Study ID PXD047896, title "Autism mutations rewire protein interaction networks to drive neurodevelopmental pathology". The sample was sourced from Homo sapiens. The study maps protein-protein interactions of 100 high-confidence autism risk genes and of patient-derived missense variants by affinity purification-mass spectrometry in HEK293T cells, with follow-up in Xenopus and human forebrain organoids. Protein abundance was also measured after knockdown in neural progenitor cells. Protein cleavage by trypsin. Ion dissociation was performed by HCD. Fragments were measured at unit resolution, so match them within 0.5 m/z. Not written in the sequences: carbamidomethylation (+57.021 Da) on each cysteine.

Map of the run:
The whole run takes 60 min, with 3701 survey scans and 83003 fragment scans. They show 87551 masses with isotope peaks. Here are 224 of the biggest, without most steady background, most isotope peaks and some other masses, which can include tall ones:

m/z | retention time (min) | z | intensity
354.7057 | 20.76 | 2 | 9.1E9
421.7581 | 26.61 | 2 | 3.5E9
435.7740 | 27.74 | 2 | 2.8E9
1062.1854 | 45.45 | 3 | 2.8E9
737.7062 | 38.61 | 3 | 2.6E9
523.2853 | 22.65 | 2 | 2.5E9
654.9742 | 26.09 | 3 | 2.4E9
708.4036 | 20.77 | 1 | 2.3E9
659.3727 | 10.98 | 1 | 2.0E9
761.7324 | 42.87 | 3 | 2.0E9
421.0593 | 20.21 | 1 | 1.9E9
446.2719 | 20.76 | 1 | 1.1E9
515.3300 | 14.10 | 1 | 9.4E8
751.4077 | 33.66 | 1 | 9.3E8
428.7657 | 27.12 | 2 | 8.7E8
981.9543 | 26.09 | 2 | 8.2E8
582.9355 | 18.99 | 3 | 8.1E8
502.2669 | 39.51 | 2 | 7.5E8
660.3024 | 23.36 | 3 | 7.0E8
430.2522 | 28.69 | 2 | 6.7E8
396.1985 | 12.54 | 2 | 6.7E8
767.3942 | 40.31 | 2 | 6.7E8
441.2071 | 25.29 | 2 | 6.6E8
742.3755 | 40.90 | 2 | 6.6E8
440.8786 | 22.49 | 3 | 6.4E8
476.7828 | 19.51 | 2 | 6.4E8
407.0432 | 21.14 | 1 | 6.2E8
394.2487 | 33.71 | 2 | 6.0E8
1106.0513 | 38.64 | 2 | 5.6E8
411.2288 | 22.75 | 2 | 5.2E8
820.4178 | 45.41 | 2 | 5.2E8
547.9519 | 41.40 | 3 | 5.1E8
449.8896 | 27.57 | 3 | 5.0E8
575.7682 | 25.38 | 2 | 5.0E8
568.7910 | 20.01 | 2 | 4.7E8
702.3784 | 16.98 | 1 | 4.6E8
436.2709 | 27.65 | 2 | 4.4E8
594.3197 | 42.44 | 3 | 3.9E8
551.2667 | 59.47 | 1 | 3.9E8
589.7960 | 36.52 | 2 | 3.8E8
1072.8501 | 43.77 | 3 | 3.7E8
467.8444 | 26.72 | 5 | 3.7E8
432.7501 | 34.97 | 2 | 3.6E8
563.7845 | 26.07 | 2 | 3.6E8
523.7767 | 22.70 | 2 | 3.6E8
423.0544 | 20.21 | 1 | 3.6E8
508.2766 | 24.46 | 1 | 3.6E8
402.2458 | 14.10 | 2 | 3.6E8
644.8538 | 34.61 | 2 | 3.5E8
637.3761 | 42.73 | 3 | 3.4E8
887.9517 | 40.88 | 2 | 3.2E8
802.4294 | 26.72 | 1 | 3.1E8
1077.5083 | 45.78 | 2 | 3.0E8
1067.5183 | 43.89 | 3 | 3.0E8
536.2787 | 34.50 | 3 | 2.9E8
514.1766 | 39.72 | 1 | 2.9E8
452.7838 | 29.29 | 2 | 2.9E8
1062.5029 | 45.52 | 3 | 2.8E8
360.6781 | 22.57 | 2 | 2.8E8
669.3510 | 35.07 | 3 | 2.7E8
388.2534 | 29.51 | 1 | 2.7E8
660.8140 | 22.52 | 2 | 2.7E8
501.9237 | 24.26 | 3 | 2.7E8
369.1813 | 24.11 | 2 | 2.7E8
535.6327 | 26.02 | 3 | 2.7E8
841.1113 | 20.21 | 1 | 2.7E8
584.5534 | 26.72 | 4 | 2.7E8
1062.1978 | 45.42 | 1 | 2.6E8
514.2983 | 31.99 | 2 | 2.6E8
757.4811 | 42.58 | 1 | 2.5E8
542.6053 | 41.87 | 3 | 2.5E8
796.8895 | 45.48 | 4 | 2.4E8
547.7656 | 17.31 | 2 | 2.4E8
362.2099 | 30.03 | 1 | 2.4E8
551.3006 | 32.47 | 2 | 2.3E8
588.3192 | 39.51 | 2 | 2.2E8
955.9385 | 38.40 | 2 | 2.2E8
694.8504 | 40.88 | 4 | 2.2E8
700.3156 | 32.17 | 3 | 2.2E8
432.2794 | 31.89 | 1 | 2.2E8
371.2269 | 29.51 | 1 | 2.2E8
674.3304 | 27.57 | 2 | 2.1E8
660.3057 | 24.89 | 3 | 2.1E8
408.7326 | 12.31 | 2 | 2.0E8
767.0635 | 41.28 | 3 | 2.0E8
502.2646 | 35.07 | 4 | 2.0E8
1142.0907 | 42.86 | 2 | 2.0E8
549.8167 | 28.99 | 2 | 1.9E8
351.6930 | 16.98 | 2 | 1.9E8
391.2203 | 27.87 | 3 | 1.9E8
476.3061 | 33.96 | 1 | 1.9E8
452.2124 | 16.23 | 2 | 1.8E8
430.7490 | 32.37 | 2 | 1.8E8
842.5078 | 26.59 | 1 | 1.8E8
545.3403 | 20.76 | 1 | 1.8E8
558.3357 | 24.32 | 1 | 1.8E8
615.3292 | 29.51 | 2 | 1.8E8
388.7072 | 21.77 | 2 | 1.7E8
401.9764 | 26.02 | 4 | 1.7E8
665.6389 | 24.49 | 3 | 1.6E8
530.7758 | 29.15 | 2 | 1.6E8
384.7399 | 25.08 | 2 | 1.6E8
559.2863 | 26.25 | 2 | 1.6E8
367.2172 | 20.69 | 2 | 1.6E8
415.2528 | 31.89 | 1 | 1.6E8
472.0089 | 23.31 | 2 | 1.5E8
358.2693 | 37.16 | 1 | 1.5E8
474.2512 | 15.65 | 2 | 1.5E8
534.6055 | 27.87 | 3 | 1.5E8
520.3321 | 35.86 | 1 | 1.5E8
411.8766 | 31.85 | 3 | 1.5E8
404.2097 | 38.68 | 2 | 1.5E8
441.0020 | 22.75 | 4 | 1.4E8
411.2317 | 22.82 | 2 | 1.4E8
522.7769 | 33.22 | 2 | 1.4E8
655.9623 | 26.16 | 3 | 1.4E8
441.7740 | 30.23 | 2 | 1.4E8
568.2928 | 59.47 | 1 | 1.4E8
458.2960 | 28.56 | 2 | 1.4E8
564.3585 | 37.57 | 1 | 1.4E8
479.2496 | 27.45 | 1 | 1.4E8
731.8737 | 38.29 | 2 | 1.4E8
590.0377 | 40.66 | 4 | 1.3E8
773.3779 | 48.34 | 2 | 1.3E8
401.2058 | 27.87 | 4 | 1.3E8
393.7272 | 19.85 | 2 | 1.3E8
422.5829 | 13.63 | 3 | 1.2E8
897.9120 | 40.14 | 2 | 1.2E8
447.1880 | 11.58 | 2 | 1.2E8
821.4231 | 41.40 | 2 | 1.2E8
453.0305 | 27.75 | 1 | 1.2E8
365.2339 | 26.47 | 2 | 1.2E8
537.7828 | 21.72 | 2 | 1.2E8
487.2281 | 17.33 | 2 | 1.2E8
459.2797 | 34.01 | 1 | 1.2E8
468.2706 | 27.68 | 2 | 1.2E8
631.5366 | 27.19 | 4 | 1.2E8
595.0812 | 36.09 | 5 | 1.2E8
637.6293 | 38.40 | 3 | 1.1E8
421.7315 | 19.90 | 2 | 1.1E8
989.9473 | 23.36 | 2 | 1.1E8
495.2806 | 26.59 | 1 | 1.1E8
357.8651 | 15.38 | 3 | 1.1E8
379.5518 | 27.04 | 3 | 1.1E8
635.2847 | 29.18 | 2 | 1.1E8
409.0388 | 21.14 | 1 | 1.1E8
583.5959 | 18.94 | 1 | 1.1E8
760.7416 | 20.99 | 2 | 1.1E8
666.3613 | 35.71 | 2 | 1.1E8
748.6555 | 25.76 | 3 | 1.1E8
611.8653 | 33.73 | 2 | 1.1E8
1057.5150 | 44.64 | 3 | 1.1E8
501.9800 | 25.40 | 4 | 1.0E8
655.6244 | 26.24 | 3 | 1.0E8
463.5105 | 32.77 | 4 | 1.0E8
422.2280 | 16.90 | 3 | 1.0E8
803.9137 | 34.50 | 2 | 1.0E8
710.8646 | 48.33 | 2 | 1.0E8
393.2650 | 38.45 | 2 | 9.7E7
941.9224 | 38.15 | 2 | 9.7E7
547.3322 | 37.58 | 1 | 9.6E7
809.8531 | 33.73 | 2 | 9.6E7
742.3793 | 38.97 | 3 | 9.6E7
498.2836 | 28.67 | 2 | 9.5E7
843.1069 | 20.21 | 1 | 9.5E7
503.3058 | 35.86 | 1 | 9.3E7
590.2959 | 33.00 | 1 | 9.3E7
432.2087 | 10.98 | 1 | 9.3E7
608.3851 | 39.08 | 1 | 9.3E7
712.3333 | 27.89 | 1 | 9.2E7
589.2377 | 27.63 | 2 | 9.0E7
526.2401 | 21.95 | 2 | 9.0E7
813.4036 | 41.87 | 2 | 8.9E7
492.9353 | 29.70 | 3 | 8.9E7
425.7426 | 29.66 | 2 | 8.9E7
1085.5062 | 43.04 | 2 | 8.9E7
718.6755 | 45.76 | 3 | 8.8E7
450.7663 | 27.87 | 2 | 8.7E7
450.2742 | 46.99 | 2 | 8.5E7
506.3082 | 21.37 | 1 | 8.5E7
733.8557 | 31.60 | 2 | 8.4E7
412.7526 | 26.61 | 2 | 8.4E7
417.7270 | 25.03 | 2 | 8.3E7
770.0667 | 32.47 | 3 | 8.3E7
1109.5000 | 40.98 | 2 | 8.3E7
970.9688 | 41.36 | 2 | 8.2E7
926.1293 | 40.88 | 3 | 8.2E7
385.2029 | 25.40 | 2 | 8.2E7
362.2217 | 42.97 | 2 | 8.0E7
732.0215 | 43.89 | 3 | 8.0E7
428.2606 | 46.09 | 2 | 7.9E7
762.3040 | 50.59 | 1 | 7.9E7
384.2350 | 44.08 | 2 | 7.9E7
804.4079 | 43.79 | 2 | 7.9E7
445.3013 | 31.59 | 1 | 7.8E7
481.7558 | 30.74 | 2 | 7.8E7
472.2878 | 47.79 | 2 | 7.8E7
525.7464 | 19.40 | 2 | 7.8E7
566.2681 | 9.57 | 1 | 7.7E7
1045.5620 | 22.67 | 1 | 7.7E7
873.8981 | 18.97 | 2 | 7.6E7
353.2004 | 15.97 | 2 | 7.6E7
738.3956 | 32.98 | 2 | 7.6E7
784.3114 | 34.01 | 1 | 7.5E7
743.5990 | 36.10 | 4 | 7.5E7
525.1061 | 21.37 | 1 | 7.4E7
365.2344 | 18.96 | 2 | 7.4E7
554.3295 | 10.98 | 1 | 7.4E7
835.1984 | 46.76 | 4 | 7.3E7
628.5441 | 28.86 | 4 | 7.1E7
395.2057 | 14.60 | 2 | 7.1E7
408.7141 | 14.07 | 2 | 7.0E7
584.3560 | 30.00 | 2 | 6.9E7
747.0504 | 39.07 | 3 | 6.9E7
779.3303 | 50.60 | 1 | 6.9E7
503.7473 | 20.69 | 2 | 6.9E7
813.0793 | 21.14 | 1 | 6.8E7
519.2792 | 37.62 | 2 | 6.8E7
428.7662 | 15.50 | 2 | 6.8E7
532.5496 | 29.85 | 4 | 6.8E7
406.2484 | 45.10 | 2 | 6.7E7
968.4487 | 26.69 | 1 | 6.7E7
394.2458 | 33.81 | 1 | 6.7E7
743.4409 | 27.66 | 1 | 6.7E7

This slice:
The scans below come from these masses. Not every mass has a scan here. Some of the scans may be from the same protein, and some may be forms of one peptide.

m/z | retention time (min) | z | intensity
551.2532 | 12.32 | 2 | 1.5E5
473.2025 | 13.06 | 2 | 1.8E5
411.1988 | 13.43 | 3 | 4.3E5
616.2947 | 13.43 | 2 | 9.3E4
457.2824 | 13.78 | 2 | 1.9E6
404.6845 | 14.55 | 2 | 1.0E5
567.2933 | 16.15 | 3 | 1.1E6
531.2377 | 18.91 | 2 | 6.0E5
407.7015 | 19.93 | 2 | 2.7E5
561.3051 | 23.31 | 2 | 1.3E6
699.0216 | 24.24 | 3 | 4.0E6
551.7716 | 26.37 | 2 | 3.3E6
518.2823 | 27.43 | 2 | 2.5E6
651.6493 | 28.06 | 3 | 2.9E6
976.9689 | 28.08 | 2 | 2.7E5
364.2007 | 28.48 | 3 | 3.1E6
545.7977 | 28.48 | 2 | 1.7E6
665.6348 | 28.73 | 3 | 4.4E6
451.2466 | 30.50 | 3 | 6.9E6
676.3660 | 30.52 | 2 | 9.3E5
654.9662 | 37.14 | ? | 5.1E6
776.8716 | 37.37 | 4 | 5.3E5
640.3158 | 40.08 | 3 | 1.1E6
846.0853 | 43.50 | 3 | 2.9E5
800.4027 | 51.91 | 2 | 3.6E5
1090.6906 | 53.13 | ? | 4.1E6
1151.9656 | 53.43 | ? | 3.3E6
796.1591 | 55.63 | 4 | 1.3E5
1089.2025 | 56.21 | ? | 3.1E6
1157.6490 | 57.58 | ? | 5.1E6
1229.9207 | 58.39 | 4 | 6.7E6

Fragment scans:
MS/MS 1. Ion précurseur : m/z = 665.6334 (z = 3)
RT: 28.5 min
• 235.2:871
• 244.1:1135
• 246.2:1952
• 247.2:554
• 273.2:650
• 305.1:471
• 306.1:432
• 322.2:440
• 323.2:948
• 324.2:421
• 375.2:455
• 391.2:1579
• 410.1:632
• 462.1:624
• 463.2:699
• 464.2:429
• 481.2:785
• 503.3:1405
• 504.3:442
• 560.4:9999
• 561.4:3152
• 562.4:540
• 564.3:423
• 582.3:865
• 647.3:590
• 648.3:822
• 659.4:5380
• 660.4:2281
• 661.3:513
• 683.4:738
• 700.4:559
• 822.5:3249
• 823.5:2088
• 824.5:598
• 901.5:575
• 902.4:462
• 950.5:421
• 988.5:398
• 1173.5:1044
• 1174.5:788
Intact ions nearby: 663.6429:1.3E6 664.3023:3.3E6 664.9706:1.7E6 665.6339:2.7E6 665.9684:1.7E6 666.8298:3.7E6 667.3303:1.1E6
Candidates, best first: unknown

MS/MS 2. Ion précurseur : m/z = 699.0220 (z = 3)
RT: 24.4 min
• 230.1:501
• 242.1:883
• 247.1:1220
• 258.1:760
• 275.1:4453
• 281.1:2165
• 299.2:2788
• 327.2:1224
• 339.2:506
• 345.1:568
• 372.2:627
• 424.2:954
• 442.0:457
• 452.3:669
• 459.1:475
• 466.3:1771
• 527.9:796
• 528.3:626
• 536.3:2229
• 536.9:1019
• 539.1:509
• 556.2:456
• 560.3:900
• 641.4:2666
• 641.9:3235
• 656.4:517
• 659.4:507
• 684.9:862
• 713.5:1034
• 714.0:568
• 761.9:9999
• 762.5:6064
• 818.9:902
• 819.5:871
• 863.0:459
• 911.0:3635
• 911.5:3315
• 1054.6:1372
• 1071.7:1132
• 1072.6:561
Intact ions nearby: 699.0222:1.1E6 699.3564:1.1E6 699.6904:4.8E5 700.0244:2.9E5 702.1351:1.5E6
Candidates, best first:
1) NCPSNPGSPLPPASPRPPPR | 99%
Marked peaks: y15++ at 761.9, b2 at 275.1, y18++ at 911.0, y12++ at 641.9, y10++ at 536.3, y4 at 466.3, y10-NH3 at 1054.6, a2 at 247.1, y10 at 1071.7, y14++ at 713.5, y16++ at 818.9, y13++ at 684.9, b2-NH3 at 258.1, b3 at 372.2, y10 M+1 at 1072.6, b4++ at 230.1, b5-NH3 at 556.2

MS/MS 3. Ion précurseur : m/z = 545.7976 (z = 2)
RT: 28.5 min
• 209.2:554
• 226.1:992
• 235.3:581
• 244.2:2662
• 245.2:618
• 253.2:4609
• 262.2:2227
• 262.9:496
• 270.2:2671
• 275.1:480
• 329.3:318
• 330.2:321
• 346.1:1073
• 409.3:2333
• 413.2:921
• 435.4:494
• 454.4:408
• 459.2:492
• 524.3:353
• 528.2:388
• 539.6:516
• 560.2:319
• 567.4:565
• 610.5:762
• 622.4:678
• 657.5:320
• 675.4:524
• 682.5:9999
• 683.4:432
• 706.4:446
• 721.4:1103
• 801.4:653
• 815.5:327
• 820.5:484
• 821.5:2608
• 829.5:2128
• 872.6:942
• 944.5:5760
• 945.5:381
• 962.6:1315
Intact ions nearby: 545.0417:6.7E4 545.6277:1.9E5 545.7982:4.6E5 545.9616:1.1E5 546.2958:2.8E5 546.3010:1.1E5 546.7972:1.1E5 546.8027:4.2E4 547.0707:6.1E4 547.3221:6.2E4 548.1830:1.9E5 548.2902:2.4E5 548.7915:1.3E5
Candidates, best first:
1) LRPSLDFDK | 99%
Marked peaks: b6 at 682.5, b8 at 944.5, b2-NH3 at 253.2, b2 at 270.2, y2-H2O at 244.2, y7 at 821.5, y3 at 409.3, y2 at 262.2, b7 at 829.5, b5 at 567.4, y6-H2O at 706.4, b6 M+1 at 683.4, b4 at 454.4, b8 M+1 at 945.5, y4 at 524.3

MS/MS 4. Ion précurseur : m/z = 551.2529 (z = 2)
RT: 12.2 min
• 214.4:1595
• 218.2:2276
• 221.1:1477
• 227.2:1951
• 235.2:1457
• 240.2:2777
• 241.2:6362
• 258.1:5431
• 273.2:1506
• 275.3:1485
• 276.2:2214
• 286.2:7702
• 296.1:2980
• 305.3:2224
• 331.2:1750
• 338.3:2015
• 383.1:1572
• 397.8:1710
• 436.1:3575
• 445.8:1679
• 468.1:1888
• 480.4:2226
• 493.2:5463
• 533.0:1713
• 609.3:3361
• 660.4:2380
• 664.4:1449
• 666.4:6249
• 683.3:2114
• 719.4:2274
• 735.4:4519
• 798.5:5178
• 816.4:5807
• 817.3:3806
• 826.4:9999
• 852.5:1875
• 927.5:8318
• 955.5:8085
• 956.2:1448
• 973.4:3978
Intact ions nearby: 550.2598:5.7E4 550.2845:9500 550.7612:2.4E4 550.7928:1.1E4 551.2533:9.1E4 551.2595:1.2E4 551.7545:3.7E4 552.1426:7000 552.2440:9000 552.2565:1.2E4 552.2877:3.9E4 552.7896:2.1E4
Candidates, best first:
1) REPPEGCEK | 99%
Marked peaks: b7 at 826.4, b8 at 955.5, b2 at 286.2, b6 at 666.4, y7 at 816.4, y4 at 493.2, a2 at 258.1, y7 M+1 at 817.3, y3 at 436.1, b5 at 609.3, y6 at 719.4, b4 at 480.4, b5++ at 305.3, y2 at 276.2, b3 at 383.1

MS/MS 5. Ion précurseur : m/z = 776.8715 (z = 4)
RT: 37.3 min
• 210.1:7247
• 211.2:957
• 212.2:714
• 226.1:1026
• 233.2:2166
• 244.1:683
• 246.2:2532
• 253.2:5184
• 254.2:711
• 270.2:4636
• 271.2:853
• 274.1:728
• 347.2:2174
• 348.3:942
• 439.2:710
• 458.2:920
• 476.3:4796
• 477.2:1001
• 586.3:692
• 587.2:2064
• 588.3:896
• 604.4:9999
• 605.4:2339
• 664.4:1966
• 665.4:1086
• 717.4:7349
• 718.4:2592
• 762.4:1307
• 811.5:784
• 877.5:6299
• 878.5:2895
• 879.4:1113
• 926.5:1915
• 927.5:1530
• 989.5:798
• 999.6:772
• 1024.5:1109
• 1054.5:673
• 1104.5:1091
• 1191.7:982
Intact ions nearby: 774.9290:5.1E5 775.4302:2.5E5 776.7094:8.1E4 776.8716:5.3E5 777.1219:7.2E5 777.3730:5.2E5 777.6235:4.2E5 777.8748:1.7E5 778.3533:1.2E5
Candidates, best first:
1) LRPS[+79.9663]LDFDKMNQKPYSGGLCLQETAR | 95%
Marked peaks: y5 at 604.4, y6 at 717.4, y7 at 877.5, b2-NH3 at 253.2, y4 at 476.3, b2 at 270.2, y7 M+1 at 878.5, y6 M+1 at 718.4, y2 at 246.2, y5 M+1 at 605.4, y3 at 347.2, b6-H3PO4 at 664.4, b8-H3PO4 at 926.5, b6 at 762.4, b8 at 1024.5, y10 at 1104.5, b6-H3PO4 M+1 at 665.4, y4 M+1 at 477.2, y11 at 1191.7, y4-H2O at 458.2, b7-H3PO4 at 811.5, y7++ at 439.2, y5-H2O at 586.3, b9-H3PO4 at 1054.5

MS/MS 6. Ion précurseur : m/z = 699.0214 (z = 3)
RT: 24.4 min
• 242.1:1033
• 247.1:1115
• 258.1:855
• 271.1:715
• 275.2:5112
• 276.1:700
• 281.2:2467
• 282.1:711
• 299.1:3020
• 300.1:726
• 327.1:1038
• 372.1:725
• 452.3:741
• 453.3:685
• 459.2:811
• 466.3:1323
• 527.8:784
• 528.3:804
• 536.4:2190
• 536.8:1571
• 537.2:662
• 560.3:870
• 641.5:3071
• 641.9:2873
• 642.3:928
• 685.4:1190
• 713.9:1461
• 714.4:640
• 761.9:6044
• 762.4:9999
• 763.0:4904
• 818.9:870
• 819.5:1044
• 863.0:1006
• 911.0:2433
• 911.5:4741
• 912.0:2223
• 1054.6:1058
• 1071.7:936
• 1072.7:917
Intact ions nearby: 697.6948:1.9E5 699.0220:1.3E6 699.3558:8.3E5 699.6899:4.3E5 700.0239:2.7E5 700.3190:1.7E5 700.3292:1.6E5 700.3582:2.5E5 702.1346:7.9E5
The same precursor as scan 2 and at about the same time. The peaks in common include that scan's y10, y10++, y12++, y13++, y14++, y15++, y16++ and y18++.
Candidates, best first:
1) NCPSNPGSPLPPASPRPPPR | 99%
Marked peaks: y15++ at 762.4, b2 at 275.2, y12++ at 641.5, y18++ at 911.0, y10++ at 536.4, y14++ at 713.9, y4 at 466.3, y13++ at 685.4, a2 at 247.1, y10-NH3 at 1054.6, y10 at 1071.7, y16++ at 818.9, b2-NH3 at 258.1, b4 at 459.2, b3 at 372.1

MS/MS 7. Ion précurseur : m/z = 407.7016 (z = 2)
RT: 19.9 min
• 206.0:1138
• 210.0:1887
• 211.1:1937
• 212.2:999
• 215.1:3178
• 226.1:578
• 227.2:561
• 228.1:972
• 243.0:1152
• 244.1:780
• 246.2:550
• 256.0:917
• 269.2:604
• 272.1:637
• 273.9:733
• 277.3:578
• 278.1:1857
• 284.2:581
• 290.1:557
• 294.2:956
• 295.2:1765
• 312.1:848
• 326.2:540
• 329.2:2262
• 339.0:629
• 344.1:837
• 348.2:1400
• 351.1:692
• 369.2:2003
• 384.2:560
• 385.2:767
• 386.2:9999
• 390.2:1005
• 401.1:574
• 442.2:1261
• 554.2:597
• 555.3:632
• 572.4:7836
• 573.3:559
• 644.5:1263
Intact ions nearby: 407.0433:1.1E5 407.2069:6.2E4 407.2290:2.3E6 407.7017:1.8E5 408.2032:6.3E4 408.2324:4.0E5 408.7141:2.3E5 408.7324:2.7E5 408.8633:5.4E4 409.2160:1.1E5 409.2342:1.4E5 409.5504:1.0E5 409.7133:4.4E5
Candidates, best first:
1) GGGAWGPGR | 98%
Marked peaks: y4 at 386.2, y5 at 572.4, y2-NH3 or a4 at 215.1, y3 at 329.2, y4-NH3 at 369.2, b4 at 243.0, y3-NH3 at 312.1, y5 M+1 at 573.3

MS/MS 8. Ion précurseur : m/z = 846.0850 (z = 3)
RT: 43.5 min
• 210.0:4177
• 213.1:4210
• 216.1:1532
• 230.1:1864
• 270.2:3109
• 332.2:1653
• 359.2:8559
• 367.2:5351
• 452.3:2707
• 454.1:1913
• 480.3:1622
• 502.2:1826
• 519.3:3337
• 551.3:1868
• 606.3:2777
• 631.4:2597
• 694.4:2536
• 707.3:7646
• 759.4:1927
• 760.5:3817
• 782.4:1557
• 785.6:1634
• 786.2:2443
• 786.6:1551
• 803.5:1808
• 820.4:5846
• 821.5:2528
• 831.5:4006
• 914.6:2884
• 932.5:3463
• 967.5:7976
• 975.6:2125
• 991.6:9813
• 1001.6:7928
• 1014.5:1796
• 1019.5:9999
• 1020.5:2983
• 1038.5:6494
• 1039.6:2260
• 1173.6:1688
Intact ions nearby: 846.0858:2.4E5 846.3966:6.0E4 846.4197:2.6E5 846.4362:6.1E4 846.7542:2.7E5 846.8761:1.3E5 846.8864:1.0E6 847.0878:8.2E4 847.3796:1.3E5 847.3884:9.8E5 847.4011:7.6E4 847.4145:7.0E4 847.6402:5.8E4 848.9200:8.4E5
Candidates, best first:
1) VRVFEEATSPGPDLAFLTSCPDK | 99%
Marked peaks: b9 at 1019.5, a9 at 991.6, y3 at 359.2, y8 at 967.5, b9-H2O at 1001.6, y6 at 707.3, y9 at 1038.5, y7 at 820.4, b7 at 831.5, b6 at 760.5, b8 at 932.5, y4 at 519.3, b8-H2O at 914.6, y5 at 606.3, b5 at 631.4, y7 M+1 at 821.5, y9 M+1 at 1039.6, y14++ at 759.4, y4-NH3 or b4 at 502.2, b11 at 1173.6, b15++ at 785.6

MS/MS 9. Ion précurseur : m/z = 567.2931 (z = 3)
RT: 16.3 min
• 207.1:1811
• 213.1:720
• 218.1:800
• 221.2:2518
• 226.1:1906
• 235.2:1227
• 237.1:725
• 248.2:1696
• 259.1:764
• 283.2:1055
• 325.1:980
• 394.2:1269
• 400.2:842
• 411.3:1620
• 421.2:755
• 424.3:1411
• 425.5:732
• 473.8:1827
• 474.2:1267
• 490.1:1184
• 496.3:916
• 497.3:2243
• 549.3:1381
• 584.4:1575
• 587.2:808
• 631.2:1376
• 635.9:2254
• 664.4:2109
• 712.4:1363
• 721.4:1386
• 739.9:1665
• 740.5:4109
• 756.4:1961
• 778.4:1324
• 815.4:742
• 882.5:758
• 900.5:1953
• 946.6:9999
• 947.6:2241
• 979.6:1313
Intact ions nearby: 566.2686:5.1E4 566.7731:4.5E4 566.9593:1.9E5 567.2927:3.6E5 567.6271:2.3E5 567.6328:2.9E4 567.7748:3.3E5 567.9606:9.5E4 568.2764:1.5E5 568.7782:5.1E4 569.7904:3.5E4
Candidates, best first:
1) GSGGGGGPQVPHQSPPKR | 99%
Marked peaks: y8 at 946.6, y11++ at 635.9, y4 at 497.3, y8 M+1 at 947.6, y12++ at 664.4, y8++ at 473.8, y5 at 584.4, y14++ at 721.4, y6 at 712.4, y16++ at 778.4, y3 at 400.2, y10++ at 587.2, b4 at 259.1

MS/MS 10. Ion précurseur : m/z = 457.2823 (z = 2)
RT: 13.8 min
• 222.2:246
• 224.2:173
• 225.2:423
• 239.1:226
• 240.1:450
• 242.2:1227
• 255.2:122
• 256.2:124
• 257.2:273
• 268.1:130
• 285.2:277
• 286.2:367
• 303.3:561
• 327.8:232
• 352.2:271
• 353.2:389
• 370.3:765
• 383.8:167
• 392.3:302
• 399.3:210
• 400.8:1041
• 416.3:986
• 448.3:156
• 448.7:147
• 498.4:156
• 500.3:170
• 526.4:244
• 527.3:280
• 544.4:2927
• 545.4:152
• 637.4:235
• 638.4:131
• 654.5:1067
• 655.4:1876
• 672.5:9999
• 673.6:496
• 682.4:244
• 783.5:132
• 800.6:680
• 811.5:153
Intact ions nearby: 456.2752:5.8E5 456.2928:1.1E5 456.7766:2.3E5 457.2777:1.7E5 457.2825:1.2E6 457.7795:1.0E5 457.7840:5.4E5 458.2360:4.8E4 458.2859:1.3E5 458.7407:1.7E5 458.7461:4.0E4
Candidates, best first:
1) LKQQLQR | 99%
Marked peaks: y5 at 672.5, y4 at 544.4, y5-NH3 at 655.4, b2 at 242.2, y5-H2O at 654.5, y6++ at 400.8, y3 at 416.3, b3 at 370.3, y6 at 800.6, y2 at 303.3, y5 M+1 at 673.6, b2-NH3 at 225.2, b3-NH3 at 353.2, y2-NH3 at 286.2, y4-NH3 at 527.3, y2-H2O at 285.2, b3-H2O at 352.2, y4-H2O at 526.4, y3-NH3 at 399.3, b4 at 498.4, y4 M+1 at 545.4

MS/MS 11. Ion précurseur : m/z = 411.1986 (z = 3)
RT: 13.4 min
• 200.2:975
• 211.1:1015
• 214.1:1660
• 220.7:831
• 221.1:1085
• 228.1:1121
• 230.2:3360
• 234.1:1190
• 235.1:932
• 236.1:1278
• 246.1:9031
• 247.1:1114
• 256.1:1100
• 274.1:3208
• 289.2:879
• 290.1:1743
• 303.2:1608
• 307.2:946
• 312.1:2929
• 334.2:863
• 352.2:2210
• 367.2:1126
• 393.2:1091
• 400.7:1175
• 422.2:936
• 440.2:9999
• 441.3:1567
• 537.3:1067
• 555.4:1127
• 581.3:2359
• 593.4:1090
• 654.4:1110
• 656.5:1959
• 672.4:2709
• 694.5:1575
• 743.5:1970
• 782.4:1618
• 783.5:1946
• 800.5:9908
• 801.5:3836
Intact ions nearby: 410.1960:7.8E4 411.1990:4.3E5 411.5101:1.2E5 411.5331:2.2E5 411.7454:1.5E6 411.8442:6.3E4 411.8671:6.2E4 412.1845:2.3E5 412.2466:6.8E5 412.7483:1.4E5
Candidates, best first:
1) SASWGSTDHRK | 99%
Marked peaks: y3 at 440.2, y7 at 800.5, b3 at 246.1, y7 M+1 at 801.5, y6 at 743.5, y5 at 656.5, y2 at 303.2, y3 M+1 at 441.3, y7++ at 400.7, y4 at 555.4, b3-H2O at 228.1, y9++ or y4-H2O at 537.3, y3++ at 220.7

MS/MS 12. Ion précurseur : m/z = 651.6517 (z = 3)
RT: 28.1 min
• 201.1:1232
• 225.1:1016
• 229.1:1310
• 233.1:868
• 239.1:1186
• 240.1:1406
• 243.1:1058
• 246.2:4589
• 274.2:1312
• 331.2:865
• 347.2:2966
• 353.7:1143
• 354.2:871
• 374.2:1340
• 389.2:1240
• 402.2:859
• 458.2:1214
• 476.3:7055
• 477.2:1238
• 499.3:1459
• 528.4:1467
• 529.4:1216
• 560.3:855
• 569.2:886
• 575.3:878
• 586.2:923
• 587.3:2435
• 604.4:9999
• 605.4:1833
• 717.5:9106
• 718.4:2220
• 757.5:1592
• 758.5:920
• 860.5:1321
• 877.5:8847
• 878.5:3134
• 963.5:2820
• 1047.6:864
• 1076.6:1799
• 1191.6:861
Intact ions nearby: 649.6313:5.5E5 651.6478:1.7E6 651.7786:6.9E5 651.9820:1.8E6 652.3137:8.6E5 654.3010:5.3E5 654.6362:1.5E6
Against scan 5, this peptide measures about 1151.52 Da lighter. The peaks in common include that scan's y3, y4, y5, y6, y7 and y11.
Candidates, best first:
1) MNQKPYSGGLCLQETAR | 99%
Marked peaks: y5 at 604.4, y6 at 717.5, y7 at 877.5, y4 at 476.3, y2 or b2 at 246.2, y7 M+1 at 878.5, y3 at 347.2, b9 at 963.5, y5-NH3 or y11-H2O++ at 587.3, y6 M+1 at 718.4, y5 M+1 at 605.4, b10 at 1076.6, b3 at 374.2, y7-NH3 at 860.5, b2-NH3 or y2-NH3 at 229.1, y4 M+1 at 477.2, y4-H2O at 458.2, y9 at 1047.6, y11 at 1191.6

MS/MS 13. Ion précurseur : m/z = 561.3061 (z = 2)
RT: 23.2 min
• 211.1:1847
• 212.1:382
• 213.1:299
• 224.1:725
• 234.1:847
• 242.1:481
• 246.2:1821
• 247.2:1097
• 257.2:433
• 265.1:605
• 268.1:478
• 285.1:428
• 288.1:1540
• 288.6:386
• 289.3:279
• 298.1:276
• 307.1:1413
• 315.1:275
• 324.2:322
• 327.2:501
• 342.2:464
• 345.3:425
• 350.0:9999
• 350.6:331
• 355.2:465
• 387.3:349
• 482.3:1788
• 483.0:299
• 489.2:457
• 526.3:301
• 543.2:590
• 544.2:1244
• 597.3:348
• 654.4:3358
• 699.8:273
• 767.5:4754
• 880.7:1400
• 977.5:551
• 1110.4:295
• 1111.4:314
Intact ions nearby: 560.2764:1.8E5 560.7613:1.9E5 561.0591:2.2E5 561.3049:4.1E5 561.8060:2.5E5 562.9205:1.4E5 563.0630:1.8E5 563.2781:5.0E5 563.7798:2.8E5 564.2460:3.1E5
Candidates, best first:
1) GSPLLGDHAVR | 99%
Marked peaks: y7 at 767.5, y6 at 654.4, y4 at 482.3, y8 at 880.7, b3-H2O at 224.1, y9 at 977.5, b3 at 242.1, b4 at 355.2, y2-NH3 at 257.2, y3 at 345.3, y5 at 597.3

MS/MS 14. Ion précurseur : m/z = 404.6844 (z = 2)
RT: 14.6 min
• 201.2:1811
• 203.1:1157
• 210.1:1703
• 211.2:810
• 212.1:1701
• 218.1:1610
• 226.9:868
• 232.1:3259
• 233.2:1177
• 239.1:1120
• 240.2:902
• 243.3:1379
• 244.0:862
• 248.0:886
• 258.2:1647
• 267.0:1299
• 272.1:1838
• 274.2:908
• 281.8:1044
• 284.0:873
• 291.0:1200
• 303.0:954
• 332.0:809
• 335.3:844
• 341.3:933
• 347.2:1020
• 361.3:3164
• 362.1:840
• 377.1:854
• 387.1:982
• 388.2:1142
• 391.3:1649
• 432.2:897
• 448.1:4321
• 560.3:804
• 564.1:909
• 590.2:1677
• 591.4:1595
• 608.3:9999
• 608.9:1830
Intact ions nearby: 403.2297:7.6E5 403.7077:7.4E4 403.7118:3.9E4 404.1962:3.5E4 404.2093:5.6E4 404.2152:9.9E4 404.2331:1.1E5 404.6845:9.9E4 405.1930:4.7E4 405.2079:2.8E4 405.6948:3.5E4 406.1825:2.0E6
Candidates, best first:
1) SLCSEGR | 90%
Marked peaks: y5 at 608.3, y4 or b4 at 448.1, y2 at 232.1, y3 or b3 at 361.3, b2 at 201.2

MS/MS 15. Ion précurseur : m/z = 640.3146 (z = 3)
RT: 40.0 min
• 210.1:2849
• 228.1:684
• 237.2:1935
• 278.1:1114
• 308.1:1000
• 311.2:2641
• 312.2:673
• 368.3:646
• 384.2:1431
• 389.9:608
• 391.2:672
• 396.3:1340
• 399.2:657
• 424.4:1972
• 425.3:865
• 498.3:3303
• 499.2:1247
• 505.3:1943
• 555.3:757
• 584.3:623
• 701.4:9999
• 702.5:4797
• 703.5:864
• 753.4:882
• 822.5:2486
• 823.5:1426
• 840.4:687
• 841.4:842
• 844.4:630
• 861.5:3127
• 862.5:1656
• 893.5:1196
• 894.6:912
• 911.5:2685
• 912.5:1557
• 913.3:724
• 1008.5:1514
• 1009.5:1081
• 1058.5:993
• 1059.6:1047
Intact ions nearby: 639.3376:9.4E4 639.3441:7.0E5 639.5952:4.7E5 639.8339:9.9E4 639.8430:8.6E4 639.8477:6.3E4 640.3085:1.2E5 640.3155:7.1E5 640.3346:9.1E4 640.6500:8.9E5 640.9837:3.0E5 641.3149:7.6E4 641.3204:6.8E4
Candidates, best first:
1) VHFNPTGSAFCPVNLMK | 99%
Marked peaks: y6 at 701.4, y6 M+1 at 702.5, b4 at 498.3, y7 at 861.5, b9 at 911.5, y4 at 505.3, b2 at 237.2, y7 M+1 at 862.5, b9 M+1 at 912.5, y8 at 1008.5, b3 at 384.2, b4 M+1 at 499.2, b9-H2O at 893.5, y2 at 278.1, y8 M+1 at 1009.5, b10 at 1058.5, b7 at 753.4, b8 at 840.4, y3 at 391.2, y7-NH3 at 844.4

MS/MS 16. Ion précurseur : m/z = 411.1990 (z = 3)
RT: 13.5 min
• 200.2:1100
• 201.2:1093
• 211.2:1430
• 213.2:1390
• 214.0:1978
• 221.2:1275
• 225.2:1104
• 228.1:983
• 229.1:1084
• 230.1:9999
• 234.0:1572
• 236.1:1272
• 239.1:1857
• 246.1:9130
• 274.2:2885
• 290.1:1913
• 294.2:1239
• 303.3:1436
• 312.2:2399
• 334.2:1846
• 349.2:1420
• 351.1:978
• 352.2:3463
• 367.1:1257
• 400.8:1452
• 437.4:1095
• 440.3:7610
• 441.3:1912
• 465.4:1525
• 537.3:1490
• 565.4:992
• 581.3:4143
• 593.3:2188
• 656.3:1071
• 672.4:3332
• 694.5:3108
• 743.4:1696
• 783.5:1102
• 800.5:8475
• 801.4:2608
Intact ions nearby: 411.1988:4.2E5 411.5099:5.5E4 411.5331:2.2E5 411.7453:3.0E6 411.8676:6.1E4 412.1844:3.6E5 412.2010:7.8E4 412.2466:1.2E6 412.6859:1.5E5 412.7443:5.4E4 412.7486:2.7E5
Same precursor as scan 11 and at about the same time. Shared peaks include scan 11's b3, y2, y3, y5, y6, y7 and y7++.
Candidates, best first:
1) SASWGSTDHRK | 99%
Marked peaks: b3 at 246.1, y7 at 800.5, y3 at 440.3, y7 M+1 at 801.4, y3 M+1 at 441.3, y6 at 743.4, b9++ at 465.4, y9++ or y4-H2O at 537.3, y7++ at 400.8, y2 at 303.3, b5-H2O++ at 236.1, y5 at 656.3, b3-H2O at 228.1

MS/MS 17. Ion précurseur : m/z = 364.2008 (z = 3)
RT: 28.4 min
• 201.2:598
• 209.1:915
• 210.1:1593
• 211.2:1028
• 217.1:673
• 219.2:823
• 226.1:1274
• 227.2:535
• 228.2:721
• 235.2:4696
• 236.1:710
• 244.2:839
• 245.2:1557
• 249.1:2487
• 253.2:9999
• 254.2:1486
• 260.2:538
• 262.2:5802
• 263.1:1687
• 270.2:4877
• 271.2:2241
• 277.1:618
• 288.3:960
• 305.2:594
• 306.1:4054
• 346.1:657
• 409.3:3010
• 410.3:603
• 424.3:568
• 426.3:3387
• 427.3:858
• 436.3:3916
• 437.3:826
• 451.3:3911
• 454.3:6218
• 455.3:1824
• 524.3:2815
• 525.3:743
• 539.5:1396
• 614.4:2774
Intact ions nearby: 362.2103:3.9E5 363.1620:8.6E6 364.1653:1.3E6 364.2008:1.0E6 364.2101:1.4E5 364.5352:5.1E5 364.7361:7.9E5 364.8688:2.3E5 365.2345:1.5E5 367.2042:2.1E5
The same neutral mass as scan 3, in a different charge state and at about the same time. Recurring here: scan 3's b2, b4, y2, y3 and y4.
Candidates, best first:
1) LRPSLDFDK | 99%
Marked peaks: b2-NH3 at 253.2, b4 at 454.3, y2 at 262.2, b2 at 270.2, y3 at 409.3, y4 at 524.3, b4 M+1 at 455.3, y4 M+1 at 525.3, y3 M+1 at 410.3

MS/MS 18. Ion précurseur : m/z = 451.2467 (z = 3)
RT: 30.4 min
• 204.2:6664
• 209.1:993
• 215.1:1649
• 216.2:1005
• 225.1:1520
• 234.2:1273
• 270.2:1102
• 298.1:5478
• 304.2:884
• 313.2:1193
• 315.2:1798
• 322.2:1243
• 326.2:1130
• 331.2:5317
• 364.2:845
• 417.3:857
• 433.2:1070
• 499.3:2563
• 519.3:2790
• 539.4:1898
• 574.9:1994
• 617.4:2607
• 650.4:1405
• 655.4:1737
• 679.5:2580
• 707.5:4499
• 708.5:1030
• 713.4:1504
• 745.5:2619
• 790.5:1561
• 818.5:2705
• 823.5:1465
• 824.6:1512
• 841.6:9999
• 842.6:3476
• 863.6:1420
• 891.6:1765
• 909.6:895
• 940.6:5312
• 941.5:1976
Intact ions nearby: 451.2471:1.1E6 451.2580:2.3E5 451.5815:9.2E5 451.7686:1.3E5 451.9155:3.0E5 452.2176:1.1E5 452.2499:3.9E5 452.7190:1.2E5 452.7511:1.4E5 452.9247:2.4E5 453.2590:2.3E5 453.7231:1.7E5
Candidates, best first:
1) WQPVWRPAPSK | 99%
Marked peaks: y7 at 841.6, b2-NH3 at 298.1, y3 at 331.2, y8 at 940.6, y7 M+1 at 842.6, y9++ at 519.3, y5 at 499.3, y8 M+1 at 941.5, b2 at 315.2, y6 at 655.4, y7-H2O at 823.5, y2 at 234.2, y3-H2O at 313.2

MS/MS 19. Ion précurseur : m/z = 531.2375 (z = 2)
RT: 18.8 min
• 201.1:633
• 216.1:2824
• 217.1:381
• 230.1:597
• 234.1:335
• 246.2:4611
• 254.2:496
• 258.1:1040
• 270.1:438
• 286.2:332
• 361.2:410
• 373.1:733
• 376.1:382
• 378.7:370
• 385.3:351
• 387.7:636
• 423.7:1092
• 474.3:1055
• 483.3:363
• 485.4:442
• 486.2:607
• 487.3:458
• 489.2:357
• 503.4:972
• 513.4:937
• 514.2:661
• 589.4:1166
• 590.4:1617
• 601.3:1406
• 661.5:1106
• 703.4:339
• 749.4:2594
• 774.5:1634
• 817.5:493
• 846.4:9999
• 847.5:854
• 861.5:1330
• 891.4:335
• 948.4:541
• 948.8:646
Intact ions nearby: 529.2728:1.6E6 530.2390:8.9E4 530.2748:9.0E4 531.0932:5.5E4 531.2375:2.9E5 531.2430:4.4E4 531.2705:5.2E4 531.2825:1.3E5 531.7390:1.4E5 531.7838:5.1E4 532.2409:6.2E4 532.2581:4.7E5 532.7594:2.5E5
Candidates, best first:
1) SQPCDLDAR | 99%
Marked peaks: y7 at 846.4, y2 at 246.2, b2 at 216.1, y6 at 749.4, y5 at 589.4, y7++ at 423.7, y4 at 474.3, y7 M+1 at 847.5, y3 at 361.2

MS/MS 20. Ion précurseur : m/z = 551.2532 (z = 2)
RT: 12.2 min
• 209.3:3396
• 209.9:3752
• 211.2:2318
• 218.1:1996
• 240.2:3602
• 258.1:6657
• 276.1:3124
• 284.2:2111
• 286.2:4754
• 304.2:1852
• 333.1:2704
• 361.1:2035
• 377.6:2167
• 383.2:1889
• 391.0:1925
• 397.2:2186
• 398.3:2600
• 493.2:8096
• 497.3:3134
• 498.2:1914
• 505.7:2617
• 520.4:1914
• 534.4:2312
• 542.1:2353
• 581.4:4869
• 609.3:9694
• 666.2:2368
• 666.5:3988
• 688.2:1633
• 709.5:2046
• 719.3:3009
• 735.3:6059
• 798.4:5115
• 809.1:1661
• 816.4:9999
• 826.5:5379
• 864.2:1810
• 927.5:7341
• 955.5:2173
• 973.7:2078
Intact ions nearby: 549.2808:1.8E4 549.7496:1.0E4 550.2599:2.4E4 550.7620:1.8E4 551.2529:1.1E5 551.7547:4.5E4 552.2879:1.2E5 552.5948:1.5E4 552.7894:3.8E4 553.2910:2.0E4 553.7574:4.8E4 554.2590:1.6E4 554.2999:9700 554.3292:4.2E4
The same precursor as scan 4 and at about the same time. Recurring here: that scan's b5, b6, b7, b8, y2, y4, y6 and y7.
Candidates, best first:
1) REPPEGCEK | 99%
Marked peaks: y7 at 816.4, b5 at 609.3, y4 at 493.2, a2 at 258.1, b7 at 826.5, b2 at 286.2, b6 at 666.5, y2 at 276.1, y6 at 719.3, precursor-H2O++ at 542.1, b8 at 955.5, b3 at 383.2

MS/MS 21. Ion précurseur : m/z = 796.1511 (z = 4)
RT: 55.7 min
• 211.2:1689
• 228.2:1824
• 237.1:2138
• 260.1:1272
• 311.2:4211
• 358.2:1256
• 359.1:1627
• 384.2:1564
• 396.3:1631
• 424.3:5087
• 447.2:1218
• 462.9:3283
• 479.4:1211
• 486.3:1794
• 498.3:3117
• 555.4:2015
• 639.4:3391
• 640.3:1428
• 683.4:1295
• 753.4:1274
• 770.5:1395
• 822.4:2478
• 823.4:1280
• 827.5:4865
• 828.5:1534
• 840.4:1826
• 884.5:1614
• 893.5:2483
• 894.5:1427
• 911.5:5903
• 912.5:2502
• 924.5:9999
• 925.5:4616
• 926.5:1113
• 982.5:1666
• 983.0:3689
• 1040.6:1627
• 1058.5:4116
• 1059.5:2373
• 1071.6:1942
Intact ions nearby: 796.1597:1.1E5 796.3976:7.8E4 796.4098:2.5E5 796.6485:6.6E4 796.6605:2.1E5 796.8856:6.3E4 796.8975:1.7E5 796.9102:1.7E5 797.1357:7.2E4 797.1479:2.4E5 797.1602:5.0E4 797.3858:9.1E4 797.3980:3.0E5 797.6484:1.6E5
Compared with scan 15, the neutral mass is about 1262.65 Da heavier. Shared peaks include scan 15's b2, b3, b4, b7, b8, b9 and b10.
Candidates, best first:
1) VHFNPTGSAFCPVNLMKPLFPGMGFIFR | 99%
Marked peaks: y8 at 924.5, b9 at 911.5, y7 at 827.5, y8 M+1 at 925.5, b10 at 1058.5, y17++ at 983.0, y5 at 639.4, y8++ at 462.9, b4 at 498.3, b9 M+1 at 912.5, b9-H2O at 893.5, b8-H2O at 822.4, b10 M+1 at 1059.5, b2 at 237.1, y9 at 1071.6, b8 at 840.4, y15++ at 884.5, b3 at 384.2, y7 M+1 at 828.5, y5 M+1 at 640.3, y6 at 770.5, b7 at 753.4

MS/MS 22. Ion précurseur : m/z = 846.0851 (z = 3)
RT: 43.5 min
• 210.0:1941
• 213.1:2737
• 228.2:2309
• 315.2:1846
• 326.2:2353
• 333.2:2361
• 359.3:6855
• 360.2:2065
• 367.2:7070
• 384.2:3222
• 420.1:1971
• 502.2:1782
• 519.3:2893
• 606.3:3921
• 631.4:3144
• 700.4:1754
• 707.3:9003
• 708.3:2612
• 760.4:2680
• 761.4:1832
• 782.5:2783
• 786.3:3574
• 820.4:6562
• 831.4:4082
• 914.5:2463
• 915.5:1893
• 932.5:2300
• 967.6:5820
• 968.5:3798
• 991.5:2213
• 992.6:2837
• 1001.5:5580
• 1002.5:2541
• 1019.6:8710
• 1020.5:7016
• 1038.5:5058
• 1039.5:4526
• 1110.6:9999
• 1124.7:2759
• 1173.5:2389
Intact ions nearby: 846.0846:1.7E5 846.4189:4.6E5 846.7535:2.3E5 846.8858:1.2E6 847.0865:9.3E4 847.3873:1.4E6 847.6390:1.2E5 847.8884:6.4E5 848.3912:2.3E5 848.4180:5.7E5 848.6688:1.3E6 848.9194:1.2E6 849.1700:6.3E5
The same precursor as scan 8 and at about the same time. Recurring here: scan 8's b11, y3, y4, y5, y6, y7, y8 and y9.
Candidates, best first:
1) VRVFEEATSPGPDLAFLTSCPDK | 99%
Marked peaks: y6 at 707.3, b9 at 1019.6, b9 M+1 at 1020.5, y3 at 359.3, y7 at 820.4, y8 at 967.6, b9-H2O at 1001.5, y9 at 1038.5, b7 at 831.4, y5 at 606.3, y8 M+1 at 968.5, b5 at 631.4, y4 at 519.3, b6 at 760.4, y6 M+1 at 708.3, b8-H2O at 914.5, b11 at 1173.5, a2 at 228.2, b8 at 932.5, a9 at 991.5, y3 M+1 at 360.2, y4-NH3 or b4 at 502.2

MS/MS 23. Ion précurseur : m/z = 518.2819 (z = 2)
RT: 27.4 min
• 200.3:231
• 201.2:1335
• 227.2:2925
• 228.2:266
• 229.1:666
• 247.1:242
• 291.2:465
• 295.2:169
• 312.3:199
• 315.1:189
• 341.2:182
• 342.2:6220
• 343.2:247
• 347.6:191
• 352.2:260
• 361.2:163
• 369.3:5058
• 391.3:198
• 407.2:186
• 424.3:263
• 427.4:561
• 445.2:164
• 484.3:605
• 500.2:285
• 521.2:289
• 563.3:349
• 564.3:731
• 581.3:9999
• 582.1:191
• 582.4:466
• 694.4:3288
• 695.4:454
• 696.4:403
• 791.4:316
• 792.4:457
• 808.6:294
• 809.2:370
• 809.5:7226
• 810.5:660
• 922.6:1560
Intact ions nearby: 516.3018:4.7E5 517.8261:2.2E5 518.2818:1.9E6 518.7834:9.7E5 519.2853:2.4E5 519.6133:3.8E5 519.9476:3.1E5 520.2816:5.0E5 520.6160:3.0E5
Candidates, best first:
1) ILDIPDGHR | 99%
Marked peaks: y5 at 581.3, y7 at 809.5, b3 at 342.2, y3 at 369.3, y6 at 694.4, b2 at 227.2, y8 at 922.6, y5-NH3 at 564.3, y7 M+1 at 810.5, y4 at 484.3, a4 at 427.4, y5++ at 291.2, y7-NH3 at 792.4, y6 M+1 at 695.4, y5-H2O at 563.3, y7-H2O at 791.4, y3-NH3 at 352.2, y2 at 312.3

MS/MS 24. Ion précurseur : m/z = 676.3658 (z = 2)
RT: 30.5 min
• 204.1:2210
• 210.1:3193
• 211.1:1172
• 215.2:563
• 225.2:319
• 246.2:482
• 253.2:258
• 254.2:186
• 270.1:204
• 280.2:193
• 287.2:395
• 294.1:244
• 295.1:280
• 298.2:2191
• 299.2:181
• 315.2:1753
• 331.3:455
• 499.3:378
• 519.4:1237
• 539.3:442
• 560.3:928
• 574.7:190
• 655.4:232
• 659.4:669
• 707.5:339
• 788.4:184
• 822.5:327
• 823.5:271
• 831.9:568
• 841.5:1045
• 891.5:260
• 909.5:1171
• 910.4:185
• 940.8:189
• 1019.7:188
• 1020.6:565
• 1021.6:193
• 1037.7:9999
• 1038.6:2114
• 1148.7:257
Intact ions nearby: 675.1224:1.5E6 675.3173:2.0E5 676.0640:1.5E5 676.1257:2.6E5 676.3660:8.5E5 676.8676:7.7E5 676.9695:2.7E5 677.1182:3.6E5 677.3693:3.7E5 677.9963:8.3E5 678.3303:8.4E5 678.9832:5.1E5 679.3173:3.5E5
Same neutral mass as scan 18, at another charge and at about the same time. Shared peaks include that scan's b2, y3, y5, y6, y7 and y9++.
Candidates, best first:
1) WQPVWRPAPSK | 99%
Marked peaks: y9 at 1037.7, b2-NH3 at 298.2, y9 M+1 at 1038.6, b2 at 315.2, y9++ at 519.4, y7 at 841.5, y9-NH3 at 1020.6, y3 at 331.3, a2 at 287.2, y5 at 499.3, y10-NH3 at 1148.7, y6 at 655.4, b8 at 1021.6, y9-H2O at 1019.7

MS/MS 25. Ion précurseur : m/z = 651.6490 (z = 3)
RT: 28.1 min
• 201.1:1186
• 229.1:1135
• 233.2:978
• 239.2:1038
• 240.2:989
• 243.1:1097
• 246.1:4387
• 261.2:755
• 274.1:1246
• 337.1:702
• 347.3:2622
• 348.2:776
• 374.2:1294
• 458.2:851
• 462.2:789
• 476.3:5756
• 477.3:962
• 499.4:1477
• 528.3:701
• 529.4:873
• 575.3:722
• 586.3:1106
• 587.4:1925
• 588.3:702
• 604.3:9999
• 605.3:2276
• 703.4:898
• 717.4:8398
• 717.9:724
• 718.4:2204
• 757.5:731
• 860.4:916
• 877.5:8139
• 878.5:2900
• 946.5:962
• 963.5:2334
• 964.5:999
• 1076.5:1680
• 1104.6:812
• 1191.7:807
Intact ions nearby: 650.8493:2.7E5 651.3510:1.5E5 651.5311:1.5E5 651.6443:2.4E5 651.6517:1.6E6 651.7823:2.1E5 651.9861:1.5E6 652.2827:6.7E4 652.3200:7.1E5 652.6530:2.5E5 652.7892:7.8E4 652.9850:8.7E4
Same precursor as scan 12 and at about the same time. The peaks in common include that scan's b9, b10, y3, y4, y5, y6, y7 and y11.
Candidates, best first:
1) MNQKPYSGGLCLQETAR | 99%
Marked peaks: y5 at 604.3, y6 at 717.4, y7 at 877.5, y4 at 476.3, b2 or y2 at 246.1, y7 M+1 at 878.5, y3 at 347.3, b9 at 963.5, y5 M+1 at 605.3, y5-NH3 or y11-H2O++ at 587.4, b10 at 1076.5, b3 at 374.2, b2-NH3 or y2-NH3 at 229.1, y5-H2O at 586.3, b9 M+1 at 964.5, b9-NH3 at 946.5, y4 M+1 at 477.3, y7-NH3 at 860.4, y4-H2O at 458.2, y10 at 1104.6, y11 at 1191.7

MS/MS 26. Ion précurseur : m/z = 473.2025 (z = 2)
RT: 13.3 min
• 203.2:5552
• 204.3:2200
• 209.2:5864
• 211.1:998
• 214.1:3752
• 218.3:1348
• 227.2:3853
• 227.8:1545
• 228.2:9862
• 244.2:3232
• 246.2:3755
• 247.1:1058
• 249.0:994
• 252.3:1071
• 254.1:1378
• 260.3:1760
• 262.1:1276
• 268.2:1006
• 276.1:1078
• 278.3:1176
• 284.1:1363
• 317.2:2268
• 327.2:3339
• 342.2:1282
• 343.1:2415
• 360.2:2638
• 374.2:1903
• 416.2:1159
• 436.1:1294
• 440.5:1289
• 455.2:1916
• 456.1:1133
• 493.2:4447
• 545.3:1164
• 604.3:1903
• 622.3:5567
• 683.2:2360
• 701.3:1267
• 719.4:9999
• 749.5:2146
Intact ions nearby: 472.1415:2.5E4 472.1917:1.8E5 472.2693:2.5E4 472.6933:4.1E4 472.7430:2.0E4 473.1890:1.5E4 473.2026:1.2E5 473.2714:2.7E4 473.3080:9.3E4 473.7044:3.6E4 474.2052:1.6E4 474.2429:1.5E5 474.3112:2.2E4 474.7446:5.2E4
Against scan 4, the neutral mass is about 156.10 Da lighter. Recurring here: scan 4's y2, y3, y4 and y6. Shifted by that mass: scan 4's b3 to 227.2 (b2 here).
Candidates, best first:
1) EPPEGCEK | 98%
Marked peaks: y6 at 719.4, b2-H2O at 209.2, y5 at 622.3, y4 at 493.2, b2 at 227.2, y6++ at 360.2, y5-H2O at 604.3, y3 at 436.1, y6-H2O at 701.3, y2 at 276.1

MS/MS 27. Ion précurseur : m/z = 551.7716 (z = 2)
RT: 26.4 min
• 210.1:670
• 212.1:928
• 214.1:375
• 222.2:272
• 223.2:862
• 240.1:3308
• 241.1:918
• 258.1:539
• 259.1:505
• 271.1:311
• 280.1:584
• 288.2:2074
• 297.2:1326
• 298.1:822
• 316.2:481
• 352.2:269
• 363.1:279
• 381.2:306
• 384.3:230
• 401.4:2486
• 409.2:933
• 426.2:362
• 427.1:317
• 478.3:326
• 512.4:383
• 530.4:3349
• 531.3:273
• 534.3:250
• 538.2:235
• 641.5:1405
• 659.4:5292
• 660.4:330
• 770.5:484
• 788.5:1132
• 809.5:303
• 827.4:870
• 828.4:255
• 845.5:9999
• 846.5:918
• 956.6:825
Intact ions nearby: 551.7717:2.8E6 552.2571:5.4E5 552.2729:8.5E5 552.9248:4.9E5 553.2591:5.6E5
Candidates, best first:
1) EQGEEELLR | 99%
Marked peaks: y7 at 845.5, y5 at 659.4, y4 at 530.4, b2-H2O at 240.1, y3 at 401.4, y2 at 288.2, y5-H2O at 641.5, b3-H2O at 297.2, y6 at 788.5, y7 M+1 at 846.5, y7-H2O at 827.4, y8-NH3 at 956.6, b2 at 258.1, y6-H2O at 770.5, y4-H2O at 512.4, b4-H2O at 426.2, y5 M+1 at 660.4, y4 M+1 at 531.3, y3-NH3 at 384.3

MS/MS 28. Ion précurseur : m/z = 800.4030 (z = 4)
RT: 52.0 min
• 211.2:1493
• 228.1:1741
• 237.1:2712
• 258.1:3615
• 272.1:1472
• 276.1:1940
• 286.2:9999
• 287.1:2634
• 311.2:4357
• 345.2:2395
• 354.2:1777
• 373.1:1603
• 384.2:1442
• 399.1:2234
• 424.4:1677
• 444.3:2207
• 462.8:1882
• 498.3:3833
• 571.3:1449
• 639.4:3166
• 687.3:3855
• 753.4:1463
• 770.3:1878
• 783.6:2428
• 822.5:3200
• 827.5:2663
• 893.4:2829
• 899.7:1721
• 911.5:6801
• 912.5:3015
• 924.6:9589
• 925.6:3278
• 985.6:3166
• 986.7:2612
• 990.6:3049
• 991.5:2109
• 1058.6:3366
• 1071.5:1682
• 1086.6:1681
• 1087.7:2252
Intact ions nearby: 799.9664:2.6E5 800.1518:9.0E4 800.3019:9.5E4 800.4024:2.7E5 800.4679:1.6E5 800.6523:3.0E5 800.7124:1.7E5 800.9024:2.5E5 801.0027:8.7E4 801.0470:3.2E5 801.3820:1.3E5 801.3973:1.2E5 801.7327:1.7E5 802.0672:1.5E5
Candidates, best first:
1) VHFNPTGSAFCPVNLM[+15.9949]KPLFPGMGFIFR picked at isotope +1 | 85%
2) another sequence or form | 15%
Marked peaks: y8 at 924.6, b9 at 911.5, b4 at 498.3, b10 at 1058.6, y8 M+1 at 925.6, b8-H2O at 822.5, y5 at 639.4, y17++ at 990.6, b9 M+1 at 912.5, b9-H2O at 893.4, b2 at 237.1, y7 at 827.5, y8++ at 462.8, y6 at 770.3, y9 at 1071.5, b7 at 753.4, b3 at 384.2

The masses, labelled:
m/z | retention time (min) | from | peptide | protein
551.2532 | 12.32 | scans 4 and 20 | REPPEGCEK | FAM117A
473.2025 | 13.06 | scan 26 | EPPEGCEK | FAM117A
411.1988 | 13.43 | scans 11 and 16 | SASWGSTDHRK | FAM117A
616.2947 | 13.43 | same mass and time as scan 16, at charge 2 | SASWGSTDHRK | FAM117A
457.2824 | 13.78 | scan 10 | LKQQLQR | FAM117A
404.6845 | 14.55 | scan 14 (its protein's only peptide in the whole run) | SLCSEGR | KIF7 (rests on one peptide)
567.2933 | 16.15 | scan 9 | GSGGGGGPQVPHQSPPKR | FAM53C
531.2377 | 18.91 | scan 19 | SQPCDLDAR | FAM53C
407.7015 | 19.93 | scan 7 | GGGAWGPGR | FAM117A
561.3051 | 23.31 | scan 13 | GSPLLGDHAVR | FAM117A
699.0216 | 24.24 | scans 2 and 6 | NCPSNPGSPLPPASPRPPPR | FAM117A
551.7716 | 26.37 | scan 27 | EQGEEELLR | FAM117A
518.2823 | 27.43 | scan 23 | ILDIPDGHR | FAM117A
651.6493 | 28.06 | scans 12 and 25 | MNQKPYSGGLCLQETAR | FAM53C
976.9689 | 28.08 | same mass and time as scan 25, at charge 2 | MNQKPYSGGLCLQETAR | FAM53C
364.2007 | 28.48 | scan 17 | LRPSLDFDK | FAM53C
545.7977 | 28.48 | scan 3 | LRPSLDFDK | FAM53C
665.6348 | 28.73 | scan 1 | unknown | -
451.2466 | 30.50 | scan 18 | WQPVWRPAPSK | FAM53C
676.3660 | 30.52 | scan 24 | WQPVWRPAPSK | FAM53C
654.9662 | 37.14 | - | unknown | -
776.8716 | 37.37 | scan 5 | LRPS[+79.9663]LDFDKMNQKPYSGGLCLQETAR | FAM53C
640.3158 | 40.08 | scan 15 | VHFNPTGSAFCPVNLMK | FAM117A
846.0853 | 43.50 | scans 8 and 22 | VRVFEEATSPGPDLAFLTSCPDK | FAM117A
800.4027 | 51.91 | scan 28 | VHFNPTGSAFCPVNLM[+15.9949]KPLFPGMGFIFR picked at isotope +1 | FAM117A
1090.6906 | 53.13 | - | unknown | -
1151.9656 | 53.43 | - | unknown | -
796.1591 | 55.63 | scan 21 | VHFNPTGSAFCPVNLMKPLFPGMGFIFR | FAM117A
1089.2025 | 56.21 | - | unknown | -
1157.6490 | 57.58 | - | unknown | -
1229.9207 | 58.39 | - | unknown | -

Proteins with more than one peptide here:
- Scans 2, 4, 6, 7, 8, 10, 11, 13, 15, 16, 20, 21, 22, 23, 26, 27 and 28: 12 peptides of Protein FAM117A (FAM117A, Q9C073). These scans cover residues 10-18, 143-153, 158-164, 177-187, 228-245, 338-369 and 372-419 of its 453 residues.
- Scans 3, 5, 9, 12, 17, 18, 19, 24 and 25: 6 peptides of Protein FAM53C (FAM53C, Q9NYF3). These scans cover residues 130-140, 149-166, 273-281 and 296-321 of its 392 residues.